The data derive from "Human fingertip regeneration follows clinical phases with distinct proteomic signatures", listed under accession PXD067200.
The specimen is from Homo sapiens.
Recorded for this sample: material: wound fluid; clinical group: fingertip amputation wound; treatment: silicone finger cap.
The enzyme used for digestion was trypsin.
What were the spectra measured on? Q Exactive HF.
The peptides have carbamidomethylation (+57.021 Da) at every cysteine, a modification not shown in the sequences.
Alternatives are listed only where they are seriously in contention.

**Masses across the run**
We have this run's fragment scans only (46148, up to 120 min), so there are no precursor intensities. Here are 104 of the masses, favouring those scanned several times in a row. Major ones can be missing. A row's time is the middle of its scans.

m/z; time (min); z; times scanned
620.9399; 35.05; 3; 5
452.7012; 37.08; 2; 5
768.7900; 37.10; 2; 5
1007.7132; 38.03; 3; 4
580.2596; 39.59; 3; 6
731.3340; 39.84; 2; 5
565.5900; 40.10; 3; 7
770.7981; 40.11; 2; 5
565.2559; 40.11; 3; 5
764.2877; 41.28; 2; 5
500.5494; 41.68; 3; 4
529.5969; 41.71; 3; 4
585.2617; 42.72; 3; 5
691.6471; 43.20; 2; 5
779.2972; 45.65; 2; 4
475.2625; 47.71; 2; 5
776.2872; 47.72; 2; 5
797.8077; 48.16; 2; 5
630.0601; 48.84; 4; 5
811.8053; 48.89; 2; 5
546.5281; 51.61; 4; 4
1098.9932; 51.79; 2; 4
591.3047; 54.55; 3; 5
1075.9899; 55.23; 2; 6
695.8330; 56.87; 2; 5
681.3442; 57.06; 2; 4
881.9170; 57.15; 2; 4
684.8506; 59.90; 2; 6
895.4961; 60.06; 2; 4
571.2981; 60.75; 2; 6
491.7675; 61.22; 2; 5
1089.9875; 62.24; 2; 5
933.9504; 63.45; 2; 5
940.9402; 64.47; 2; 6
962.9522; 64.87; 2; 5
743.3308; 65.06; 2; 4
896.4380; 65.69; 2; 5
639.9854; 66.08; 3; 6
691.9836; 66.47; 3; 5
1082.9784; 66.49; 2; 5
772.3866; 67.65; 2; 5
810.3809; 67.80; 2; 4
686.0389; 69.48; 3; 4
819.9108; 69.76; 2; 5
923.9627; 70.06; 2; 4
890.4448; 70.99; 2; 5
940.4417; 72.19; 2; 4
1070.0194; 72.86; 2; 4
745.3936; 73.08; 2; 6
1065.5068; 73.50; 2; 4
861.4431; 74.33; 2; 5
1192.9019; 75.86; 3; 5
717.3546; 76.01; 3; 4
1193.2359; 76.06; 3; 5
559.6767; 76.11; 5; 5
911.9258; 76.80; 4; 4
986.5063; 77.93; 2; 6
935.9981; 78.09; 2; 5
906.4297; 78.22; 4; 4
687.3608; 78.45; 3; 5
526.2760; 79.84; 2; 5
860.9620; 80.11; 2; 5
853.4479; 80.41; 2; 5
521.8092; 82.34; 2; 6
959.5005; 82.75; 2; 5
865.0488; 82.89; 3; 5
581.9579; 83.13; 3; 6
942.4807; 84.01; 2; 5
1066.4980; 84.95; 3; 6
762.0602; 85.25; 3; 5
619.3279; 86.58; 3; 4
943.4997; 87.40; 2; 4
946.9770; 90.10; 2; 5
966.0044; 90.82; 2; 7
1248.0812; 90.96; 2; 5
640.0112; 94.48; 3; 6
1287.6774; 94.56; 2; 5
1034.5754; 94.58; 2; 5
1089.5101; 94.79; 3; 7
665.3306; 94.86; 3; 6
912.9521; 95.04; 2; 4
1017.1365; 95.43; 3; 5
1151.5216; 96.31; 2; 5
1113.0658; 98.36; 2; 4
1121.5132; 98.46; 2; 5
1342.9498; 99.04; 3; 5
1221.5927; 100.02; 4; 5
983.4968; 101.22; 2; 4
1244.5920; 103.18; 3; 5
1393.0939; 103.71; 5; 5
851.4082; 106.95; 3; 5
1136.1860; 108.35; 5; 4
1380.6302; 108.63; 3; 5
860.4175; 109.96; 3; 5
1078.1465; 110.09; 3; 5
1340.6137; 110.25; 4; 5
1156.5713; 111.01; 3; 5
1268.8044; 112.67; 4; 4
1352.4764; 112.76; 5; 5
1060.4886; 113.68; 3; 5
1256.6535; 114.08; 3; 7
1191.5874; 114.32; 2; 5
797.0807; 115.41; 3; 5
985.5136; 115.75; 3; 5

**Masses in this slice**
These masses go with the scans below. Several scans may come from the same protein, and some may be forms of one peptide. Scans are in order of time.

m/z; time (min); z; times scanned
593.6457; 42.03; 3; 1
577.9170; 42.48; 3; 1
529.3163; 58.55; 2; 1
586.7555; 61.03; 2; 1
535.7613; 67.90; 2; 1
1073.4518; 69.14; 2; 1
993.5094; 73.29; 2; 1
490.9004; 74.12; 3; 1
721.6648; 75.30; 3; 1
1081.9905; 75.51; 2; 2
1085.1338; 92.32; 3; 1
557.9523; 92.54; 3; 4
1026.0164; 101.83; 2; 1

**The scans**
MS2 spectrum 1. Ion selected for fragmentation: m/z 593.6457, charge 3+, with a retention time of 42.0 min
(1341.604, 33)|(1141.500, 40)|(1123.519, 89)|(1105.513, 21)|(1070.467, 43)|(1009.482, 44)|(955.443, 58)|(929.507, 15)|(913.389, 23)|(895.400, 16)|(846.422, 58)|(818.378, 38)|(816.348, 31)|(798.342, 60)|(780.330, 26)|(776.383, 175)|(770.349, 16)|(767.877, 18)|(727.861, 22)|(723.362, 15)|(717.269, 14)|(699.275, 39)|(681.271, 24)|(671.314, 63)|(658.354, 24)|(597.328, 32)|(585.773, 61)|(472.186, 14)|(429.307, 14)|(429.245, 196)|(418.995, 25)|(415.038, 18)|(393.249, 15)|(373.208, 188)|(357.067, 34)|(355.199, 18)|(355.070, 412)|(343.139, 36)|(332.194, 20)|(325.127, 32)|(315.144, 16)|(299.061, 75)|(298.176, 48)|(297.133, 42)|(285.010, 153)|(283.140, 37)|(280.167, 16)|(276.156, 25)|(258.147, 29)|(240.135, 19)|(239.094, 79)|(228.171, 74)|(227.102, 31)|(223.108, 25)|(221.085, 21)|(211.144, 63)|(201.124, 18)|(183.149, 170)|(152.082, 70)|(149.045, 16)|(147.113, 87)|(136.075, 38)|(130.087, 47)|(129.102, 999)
What each peak is: y1 +K (147.113) | y3 +GQ (332.194) | y4 +P (429.245) | y6 +TQ (658.354) | y7 +C (818.378) | y8 +H (955.443) | y9 +D (1070.467) | y10 +A (1141.500) | y12 +SL (1341.604) | y12++ (671.314) | y13++ +I (727.861) | y14++ +P (776.383) | b2 +VK (228.171) | y1-H2O (129.102) | y1-NH3 (130.087) | y2-NH3 (258.147) | y14-NH3++ (767.877) | b2-NH3 (211.144) | int. PIS-H2O (280.167) | int. QPG (283.140) | int. PIS (298.176) | int. PISLAD (597.328)
Likeliest peptide: VKPISLADHCTQPGQK (confidence 99%)

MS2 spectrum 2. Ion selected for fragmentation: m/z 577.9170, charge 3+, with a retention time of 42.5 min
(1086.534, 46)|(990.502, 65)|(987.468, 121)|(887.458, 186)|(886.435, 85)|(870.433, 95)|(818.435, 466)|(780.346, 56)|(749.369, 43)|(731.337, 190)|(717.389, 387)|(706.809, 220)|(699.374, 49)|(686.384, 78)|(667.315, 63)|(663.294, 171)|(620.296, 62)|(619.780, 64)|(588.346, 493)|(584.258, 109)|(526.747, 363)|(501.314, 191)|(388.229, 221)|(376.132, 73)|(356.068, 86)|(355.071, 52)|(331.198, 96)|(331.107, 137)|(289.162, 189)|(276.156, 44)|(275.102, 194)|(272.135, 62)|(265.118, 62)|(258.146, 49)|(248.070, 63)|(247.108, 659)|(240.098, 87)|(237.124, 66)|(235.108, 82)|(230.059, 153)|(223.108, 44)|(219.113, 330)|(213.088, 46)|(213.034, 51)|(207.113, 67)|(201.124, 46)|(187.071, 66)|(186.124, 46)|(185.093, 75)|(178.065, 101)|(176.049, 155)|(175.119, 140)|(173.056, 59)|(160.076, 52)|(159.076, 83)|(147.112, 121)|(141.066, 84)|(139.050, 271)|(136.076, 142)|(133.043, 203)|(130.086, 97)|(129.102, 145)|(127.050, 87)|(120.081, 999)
What each peak is: y1 +R (175.119) | y2 +N (289.162) | y5 +NTY (667.315) | y8++ +NRD (526.747) | y9++ +N[Deamidated] (584.258) | y10++ +A (619.780) | y11++ +S (663.294) | y12++ +S (706.809) | y13++ +F (780.346) | b2 +GD (173.056) | y2-NH3 (272.135) | imm(F) (120.081) | imm(Y) (136.076)
Likeliest peptide: GDFSSAN[Deamidated]NRDNTYNR (confidence 95%)

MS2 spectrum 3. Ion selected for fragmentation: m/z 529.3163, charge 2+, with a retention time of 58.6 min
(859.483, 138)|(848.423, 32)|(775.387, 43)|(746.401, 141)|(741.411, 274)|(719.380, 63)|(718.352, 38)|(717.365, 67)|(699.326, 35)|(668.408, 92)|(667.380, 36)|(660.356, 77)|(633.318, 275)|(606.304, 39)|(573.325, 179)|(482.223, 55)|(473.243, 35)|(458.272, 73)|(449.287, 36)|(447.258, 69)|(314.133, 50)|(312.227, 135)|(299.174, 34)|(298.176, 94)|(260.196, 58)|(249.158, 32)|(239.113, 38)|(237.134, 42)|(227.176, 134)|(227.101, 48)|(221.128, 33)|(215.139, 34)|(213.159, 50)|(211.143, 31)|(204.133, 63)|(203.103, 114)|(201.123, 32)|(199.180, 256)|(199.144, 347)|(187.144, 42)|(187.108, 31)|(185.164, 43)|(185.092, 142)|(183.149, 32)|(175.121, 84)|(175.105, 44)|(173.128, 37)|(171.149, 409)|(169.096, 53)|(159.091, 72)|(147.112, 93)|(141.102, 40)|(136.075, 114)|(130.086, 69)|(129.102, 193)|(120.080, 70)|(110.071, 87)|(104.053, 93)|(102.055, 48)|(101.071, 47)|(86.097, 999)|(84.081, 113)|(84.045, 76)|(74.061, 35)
What each peak is: y1 +K (147.112) | y2 +G (204.133) | y5 +SGV (447.258) | y7 +GE (633.318) | y8 +I (746.401) | y9 +L (859.483) | b2 +VV (199.144) | b3 +L (312.227) | y1-H2O (129.102) | y1-NH3 (130.086) | y2-NH3 (187.108) | a2 (171.149) | int. VL-CO (185.164) | int. LI-CO (199.180) | int. VL (213.159) | int. LI (227.176) | imm(E-H2O) (84.045) | imm(K-NH3) (84.081) | imm(L/I) (86.097) | imm(E) (102.055)
Likeliest peptide: VVLIGESGVGK (confidence 99%)

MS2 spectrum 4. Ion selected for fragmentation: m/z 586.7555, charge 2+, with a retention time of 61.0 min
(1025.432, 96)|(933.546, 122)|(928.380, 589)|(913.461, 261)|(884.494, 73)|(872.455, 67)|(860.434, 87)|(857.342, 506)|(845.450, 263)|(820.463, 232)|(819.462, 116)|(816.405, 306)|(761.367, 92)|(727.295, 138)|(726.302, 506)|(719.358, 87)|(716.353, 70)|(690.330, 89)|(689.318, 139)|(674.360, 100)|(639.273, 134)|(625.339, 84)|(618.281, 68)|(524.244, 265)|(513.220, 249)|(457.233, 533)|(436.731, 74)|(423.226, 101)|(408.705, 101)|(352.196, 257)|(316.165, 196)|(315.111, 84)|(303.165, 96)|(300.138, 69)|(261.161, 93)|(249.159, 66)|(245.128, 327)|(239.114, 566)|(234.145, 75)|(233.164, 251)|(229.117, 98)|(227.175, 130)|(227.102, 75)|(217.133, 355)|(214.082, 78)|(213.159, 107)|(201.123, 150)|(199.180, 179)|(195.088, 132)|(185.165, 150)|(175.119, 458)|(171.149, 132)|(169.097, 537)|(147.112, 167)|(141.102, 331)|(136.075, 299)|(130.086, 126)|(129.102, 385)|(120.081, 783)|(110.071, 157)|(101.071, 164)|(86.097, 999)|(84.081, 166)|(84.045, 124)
What each peak is: y1 +R (175.119) | y4 +AYD (524.244) | y5 +D (639.273) | y6 +S (726.302) | y7 +M (857.342) | y8 +A (928.380) | y9 +P (1025.432) | y9++ (513.220) | b2 +FP (245.128) | b3 +A (316.165) | a2 (217.133) | int. PAM (300.138) | imm(F) (120.081) | imm(Y) (136.075)
Likeliest peptide: FPAMSDAYDR (confidence 99%)

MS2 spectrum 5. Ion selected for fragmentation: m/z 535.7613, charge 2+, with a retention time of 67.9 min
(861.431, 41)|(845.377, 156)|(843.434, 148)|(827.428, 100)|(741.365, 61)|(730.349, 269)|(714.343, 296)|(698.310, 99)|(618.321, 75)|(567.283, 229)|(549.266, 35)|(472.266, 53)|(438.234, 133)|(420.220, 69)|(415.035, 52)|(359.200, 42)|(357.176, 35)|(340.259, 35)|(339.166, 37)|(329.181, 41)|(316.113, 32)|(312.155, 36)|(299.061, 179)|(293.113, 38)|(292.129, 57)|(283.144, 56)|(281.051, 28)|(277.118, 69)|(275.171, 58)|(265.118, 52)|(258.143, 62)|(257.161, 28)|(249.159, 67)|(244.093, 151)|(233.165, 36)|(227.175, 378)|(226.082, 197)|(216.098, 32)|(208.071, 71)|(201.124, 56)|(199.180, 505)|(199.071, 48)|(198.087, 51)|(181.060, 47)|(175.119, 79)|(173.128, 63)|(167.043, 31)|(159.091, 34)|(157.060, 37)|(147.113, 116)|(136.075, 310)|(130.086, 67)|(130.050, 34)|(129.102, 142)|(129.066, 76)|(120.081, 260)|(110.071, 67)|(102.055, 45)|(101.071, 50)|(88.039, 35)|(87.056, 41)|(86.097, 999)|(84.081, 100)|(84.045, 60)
What each peak is: y1 +K (147.113) | y2 +Q (275.171) | y3 +Y (438.234) | y5 +FE (714.343) | y6 +L (827.428) | b1 +[Acetyl]-N (157.060) | b2 +S (244.093) | b3 +L (357.176) | y1-H2O (129.102) | y1-NH3 (130.086) | y2-H2O (257.161) | y2-NH3 (258.143) | y3-H2O (420.220) | y4-H2O (549.266) | b2-H2O (226.082) | b3-H2O (339.166) | a1 (129.066) | a2 (216.098) | a3 (329.181) | int. SL-CO (173.128) | int. SL (201.124) | int. EY-CO (265.118) | int. FE (277.118) | int. YQ (292.129) | int. EY (293.113) | imm(E-H2O) (84.045) | imm(K-NH3) (84.081) | imm(L/I) (86.097) | imm(N) (87.056) | imm(Q) (101.071) | imm(E) (102.055) | imm(F) (120.081) | imm(Y) (136.075)
Likeliest peptide: [Acetyl]-NSLFEYQK (confidence 90%)

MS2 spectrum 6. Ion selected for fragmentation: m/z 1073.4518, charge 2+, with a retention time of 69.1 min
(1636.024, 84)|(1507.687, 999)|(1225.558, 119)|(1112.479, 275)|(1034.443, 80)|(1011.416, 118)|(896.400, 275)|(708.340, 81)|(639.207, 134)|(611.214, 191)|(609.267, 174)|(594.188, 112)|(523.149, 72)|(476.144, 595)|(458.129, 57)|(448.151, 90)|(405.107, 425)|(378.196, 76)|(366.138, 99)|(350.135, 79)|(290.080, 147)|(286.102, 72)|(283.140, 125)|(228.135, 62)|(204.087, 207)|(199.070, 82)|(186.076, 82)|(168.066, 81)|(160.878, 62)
What each peak is: y4 (378.196) | y6 +CA (609.267) | y7 +V (708.340) | y9 +GM (896.400) | y10 +D (1011.416) | y11 +T (1112.479) | y12 +I (1225.558) | y15 +PGQ (1507.687) | b2 +CE (290.080) | b3 +D (405.107) | b4 +A (476.144) | b5 +Y (639.207) | b9 (1034.443) | b4-H2O (458.129) | a4 (448.151) | a5 (611.214) | int. PGQ (283.140) | int. DAY (350.135)
Likeliest peptide: CEDAYPGQITDGMVCAGSSK (confidence 99%)

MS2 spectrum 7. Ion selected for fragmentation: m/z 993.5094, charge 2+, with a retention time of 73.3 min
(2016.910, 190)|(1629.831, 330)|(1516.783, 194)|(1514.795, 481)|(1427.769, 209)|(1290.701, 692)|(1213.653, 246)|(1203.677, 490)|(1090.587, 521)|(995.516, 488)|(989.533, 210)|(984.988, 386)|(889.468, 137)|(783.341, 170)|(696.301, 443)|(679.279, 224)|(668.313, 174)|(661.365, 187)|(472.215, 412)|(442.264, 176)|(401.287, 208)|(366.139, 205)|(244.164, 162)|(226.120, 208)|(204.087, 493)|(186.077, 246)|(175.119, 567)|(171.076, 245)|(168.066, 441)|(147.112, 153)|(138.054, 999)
What each peak is: y1 +R (175.119) | y3 +IL (401.287) | y5 +ME (661.365) | y8 +TNI (989.533) | y9 +T (1090.587) | y10 +L (1203.677) | y11 +S (1290.701) | y12 +H (1427.769) | y13 +S (1514.795) | y14 +D (1629.831) | b4 (472.215) | b6 +SH (696.301) | b7 +S (783.341) | b6-NH3 (679.279) | a6 (668.313) | prec-NH3++ (984.988)
Likeliest peptide: NNKDSHSLTTNIMEILR (confidence 99%)

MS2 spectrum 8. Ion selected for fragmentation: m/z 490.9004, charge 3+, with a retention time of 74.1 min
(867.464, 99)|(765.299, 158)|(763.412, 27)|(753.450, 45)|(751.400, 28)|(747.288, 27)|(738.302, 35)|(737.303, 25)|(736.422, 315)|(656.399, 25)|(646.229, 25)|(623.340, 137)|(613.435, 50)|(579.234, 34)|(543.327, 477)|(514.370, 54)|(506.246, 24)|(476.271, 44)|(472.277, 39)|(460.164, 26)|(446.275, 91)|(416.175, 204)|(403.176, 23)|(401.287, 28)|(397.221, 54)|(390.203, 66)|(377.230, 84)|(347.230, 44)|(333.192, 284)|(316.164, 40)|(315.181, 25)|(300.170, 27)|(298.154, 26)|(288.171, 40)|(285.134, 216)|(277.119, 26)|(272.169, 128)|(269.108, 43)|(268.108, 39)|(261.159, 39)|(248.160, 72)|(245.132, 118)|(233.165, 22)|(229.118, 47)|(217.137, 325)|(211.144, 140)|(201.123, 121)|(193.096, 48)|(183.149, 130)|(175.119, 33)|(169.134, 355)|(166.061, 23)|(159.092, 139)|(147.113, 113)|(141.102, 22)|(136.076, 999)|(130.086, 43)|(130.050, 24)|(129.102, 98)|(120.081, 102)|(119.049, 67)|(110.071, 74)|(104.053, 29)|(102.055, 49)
What each peak is: y1 +K (147.113) | y2 +W (333.192) | y3 +L (446.275) | y4 +P (543.327) | y4++ (272.169) | y6 +GY (763.412) | b2 +FH (285.134) | b3 +M (416.175) | b4 +Y (579.234) | b6 +EG (765.299) | y1-H2O (129.102) | y1-NH3 (130.086) | y2-H2O (315.181) | y2-NH3 (316.164) | b6-H2O (747.288) | a6 (737.303) | int. PL-CO (183.149) | int. PL (211.144) | int. HM (269.108) | int. LW (300.170) | int. PLW (397.221) | imm(E) (102.055) | imm(M) (104.053) | imm(H) (110.071) | imm(F) (120.081) | imm(Y) (136.076) | imm(W) (159.092)
Likeliest peptide: FHMYEGYPLWK (confidence 99%)

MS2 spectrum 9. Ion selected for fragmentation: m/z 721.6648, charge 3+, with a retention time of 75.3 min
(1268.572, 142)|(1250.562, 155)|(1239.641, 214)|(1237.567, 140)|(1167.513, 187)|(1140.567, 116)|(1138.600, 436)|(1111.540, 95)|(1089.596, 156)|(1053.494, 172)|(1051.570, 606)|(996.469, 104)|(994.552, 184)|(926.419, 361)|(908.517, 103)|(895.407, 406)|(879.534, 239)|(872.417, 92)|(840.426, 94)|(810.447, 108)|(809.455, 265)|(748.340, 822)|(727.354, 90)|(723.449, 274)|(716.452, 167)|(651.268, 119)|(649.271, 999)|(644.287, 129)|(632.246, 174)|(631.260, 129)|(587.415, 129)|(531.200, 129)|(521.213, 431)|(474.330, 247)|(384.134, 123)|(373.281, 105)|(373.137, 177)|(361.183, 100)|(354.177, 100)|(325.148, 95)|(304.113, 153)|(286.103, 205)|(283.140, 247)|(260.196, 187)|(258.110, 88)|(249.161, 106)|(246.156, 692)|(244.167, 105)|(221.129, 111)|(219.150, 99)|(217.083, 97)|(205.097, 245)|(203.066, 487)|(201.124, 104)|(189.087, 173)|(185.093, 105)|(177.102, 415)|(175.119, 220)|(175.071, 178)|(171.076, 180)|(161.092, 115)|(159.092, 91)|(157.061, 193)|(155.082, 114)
What each peak is: y1 +R (175.119) | y2 +A (246.156) | y3 +D (361.183) | y4 +C (521.213) | y5 +Q (649.271) | y6 +V (748.340) | y7 +F (895.407) | y11 (1237.567) | b2 +GP (155.082) | b3 +Q (283.140) | b8 (926.419) | b12 (1268.572) | y5-H2O (631.260) | y5-NH3 (632.246) | b12-H2O (1250.562) | int. PS (185.093) | int. HMD (384.134) | int. FHMD (531.200)
Likeliest peptide: GPQLFHMDPSGTFVQCDAR (confidence 99%)

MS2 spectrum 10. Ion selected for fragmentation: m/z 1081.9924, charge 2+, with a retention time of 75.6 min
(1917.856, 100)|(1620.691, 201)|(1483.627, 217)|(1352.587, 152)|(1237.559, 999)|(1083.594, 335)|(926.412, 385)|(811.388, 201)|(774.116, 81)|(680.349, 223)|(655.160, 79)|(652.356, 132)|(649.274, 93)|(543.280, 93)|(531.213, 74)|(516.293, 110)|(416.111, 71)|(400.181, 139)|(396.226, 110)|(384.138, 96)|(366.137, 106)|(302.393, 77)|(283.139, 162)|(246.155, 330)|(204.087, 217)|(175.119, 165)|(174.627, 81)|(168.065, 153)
Same neutral mass as scan 9, in a different charge state and at about the same time. Shared peaks include that scan's b3, b8, y1, y2, y5 and y11.
What each peak is: y1 +R (175.119) | y2 +A (246.155) | y5 +QCD (649.274) | y11 (1237.559) | y12 +D (1352.587) | y13 +M (1483.627) | y14 +H (1620.691) | b3 +GPQ (283.139) | b4 +L (396.226) | b6 +FH (680.349) | b7 +M (811.388) | b8 +D (926.412) | a6 (652.356)
Likeliest peptide: GPQLFHMDPSGTFVQCDAR (confidence 99%)

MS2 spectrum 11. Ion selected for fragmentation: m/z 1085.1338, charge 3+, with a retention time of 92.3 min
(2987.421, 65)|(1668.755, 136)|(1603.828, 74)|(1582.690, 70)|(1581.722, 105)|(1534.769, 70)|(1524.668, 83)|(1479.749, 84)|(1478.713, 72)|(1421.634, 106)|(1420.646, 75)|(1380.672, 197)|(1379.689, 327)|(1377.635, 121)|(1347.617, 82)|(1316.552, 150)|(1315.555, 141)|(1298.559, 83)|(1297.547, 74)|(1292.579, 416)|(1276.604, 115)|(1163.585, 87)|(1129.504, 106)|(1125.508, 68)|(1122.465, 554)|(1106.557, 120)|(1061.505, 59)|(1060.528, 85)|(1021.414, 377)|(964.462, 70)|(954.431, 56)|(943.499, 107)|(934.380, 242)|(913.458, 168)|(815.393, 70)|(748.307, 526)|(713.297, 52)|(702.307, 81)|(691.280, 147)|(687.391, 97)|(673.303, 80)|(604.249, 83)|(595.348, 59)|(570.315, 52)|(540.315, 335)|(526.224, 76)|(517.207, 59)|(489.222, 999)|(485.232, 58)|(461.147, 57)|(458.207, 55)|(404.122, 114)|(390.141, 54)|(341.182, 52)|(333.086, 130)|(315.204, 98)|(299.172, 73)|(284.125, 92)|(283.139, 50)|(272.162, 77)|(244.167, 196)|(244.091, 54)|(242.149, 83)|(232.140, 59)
What each peak is: y2 +GR (232.140) | y4 +PC (489.222) | y5 +D (604.249) | y6 +S (691.280) | y7 +G (748.307) | y8 +W (934.380) | y9 +S (1021.414) | y10 +T (1122.465) | y12 +GI (1292.579) | b3 +GAD (244.091) | b14 (1315.555) | y13-NH3++ (702.307) | b14-H2O (1297.547) | int. LQ (242.149) | int. GIT (272.162) | int. LQG (299.172) | int. CDG (333.086) | int. TCQ (390.141) | int. CDGA (404.122) | int. CQGD (461.147) | b14-H2O 13C (1298.559) | b14 13C (1316.552)
Likeliest peptide: GADTCQGDSGGPLVCDGALQGITSWGSDPCGR via the M+2 peak (confidence 90%)

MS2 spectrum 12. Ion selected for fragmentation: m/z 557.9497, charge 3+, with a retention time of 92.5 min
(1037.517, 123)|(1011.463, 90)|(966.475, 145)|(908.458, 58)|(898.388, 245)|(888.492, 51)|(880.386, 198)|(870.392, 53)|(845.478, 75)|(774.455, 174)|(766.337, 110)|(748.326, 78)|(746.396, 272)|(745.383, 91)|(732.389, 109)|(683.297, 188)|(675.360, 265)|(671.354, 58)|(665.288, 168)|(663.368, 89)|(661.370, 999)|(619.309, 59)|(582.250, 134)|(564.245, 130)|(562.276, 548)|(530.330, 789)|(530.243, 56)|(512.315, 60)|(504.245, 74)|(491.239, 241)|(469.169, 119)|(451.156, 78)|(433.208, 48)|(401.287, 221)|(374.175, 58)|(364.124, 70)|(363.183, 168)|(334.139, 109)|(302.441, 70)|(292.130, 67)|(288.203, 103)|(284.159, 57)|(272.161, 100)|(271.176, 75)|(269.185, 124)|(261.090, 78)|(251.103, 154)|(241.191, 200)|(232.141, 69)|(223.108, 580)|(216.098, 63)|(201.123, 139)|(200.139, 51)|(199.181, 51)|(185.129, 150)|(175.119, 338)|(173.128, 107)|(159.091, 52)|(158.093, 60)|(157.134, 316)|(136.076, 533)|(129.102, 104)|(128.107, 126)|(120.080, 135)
Against scan 7, the neutral mass is about 314.18 Da lighter. The peaks in common include scan 7's y1, y3 and y5. Shifted by that mass: scan 7's b7 to 469.169 (b4 here).
What each peak is: y1 +R (175.119) | y2 +L (288.203) | y3 +I (401.287) | y4 +E (530.330) | y5 +M (661.370) | y6 +I (774.455) | y7 +N (888.492) | b4 (469.169) | b5 +L (582.250) | b6 +T (683.297) | b8 +TN (898.388) | b9 +I (1011.463) | y1-NH3 (158.093) | y2-NH3 (271.176) | y4-H2O (512.315) | b3-H2O (364.124) | b4-H2O (451.156) | b5-H2O (564.245) | b6-H2O (665.288) | b7-H2O (766.337) | b8-H2O (880.386) | a8 (870.392) | int. SL-CO (173.128) | int. SL (201.123) | int. TN (216.098) | int. ME (261.090) | int. IME (374.175)
Likeliest peptide: [Acetyl]-DSHSLTTNIMEILR (confidence 80%)

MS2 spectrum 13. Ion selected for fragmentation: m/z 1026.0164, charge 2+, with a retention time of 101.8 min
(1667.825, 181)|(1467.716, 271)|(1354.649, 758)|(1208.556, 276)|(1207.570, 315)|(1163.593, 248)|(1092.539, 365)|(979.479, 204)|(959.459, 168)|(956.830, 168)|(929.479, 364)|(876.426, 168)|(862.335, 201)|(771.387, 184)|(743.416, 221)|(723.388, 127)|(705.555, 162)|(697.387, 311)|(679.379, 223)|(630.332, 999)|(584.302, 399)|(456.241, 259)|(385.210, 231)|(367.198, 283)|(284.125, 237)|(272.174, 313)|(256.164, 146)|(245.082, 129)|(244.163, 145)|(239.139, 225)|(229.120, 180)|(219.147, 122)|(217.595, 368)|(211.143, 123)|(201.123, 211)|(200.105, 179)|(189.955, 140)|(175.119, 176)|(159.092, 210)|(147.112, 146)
What each peak is: y1 +R (175.119) | y2 +P (272.174) | y5 +PNF (630.332) | y6 +I (743.416) | y8 +GE (929.479) | y9 +Y (1092.539) | y10 +D (1207.570) | y11 +F (1354.649) | y12 +I (1467.716) | b3 +[Acetyl]-LTQ (385.210) | b4 +A (456.241) | b5 +Q (584.302) | b6 +I (697.387) | b2-H2O (239.139) | b3-H2O (367.198) | b6-H2O (679.379) | int. IP (211.143)
Likeliest peptide: [Acetyl]-LTQAQIFDYGEIPNFPR (confidence 85%)

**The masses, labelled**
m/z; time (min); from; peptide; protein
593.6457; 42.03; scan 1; VKPISLADHCTQPGQK; KLK8
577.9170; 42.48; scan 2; GDFSSAN[Deamidated]NRDNTYNR; FGA
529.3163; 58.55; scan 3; VVLIGESGVGK; RAB25
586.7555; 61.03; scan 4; FPAMSDAYDR; PNP
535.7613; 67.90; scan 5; [Acetyl]-NSLFEYQK; FGA
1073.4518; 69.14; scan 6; CEDAYPGQITDGMVCAGSSK; KLK8
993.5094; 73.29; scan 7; NNKDSHSLTTNIMEILR; FGA
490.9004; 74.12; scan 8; FHMYEGYPLWK; PNP
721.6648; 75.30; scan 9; GPQLFHMDPSGTFVQCDAR; PSMA5
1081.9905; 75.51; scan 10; GPQLFHMDPSGTFVQCDAR; PSMA5
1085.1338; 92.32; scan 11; GADTCQGDSGGPLVCDGALQGITSWGSDPCGR via the M+2 peak; KLK8
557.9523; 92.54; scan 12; [Acetyl]-DSHSLTTNIMEILR (uncertain); FGA, if the peptide is right
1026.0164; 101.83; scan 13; [Acetyl]-LTQAQIFDYGEIPNFPR; PNP

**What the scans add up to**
- Scans 1, 6 and 11: 3 peptides of Kallikrein-8 (KLK8, O60259). These scans cover residues 136-151 and 184-235 of its 260 residues.
- Scans 2, 5 and 7: 3 peptides of Fibrinogen alpha chain (FGA, P02671). These scans cover residues 90-129 of its 866 residues. Scan 12 may belong here too.
- Scans 4, 8 and 13: 3 peptides of Purine nucleoside phosphorylase (PNP, P00491). These scans cover residues 42-58, 85-95 and 159-168 of its 289 residues.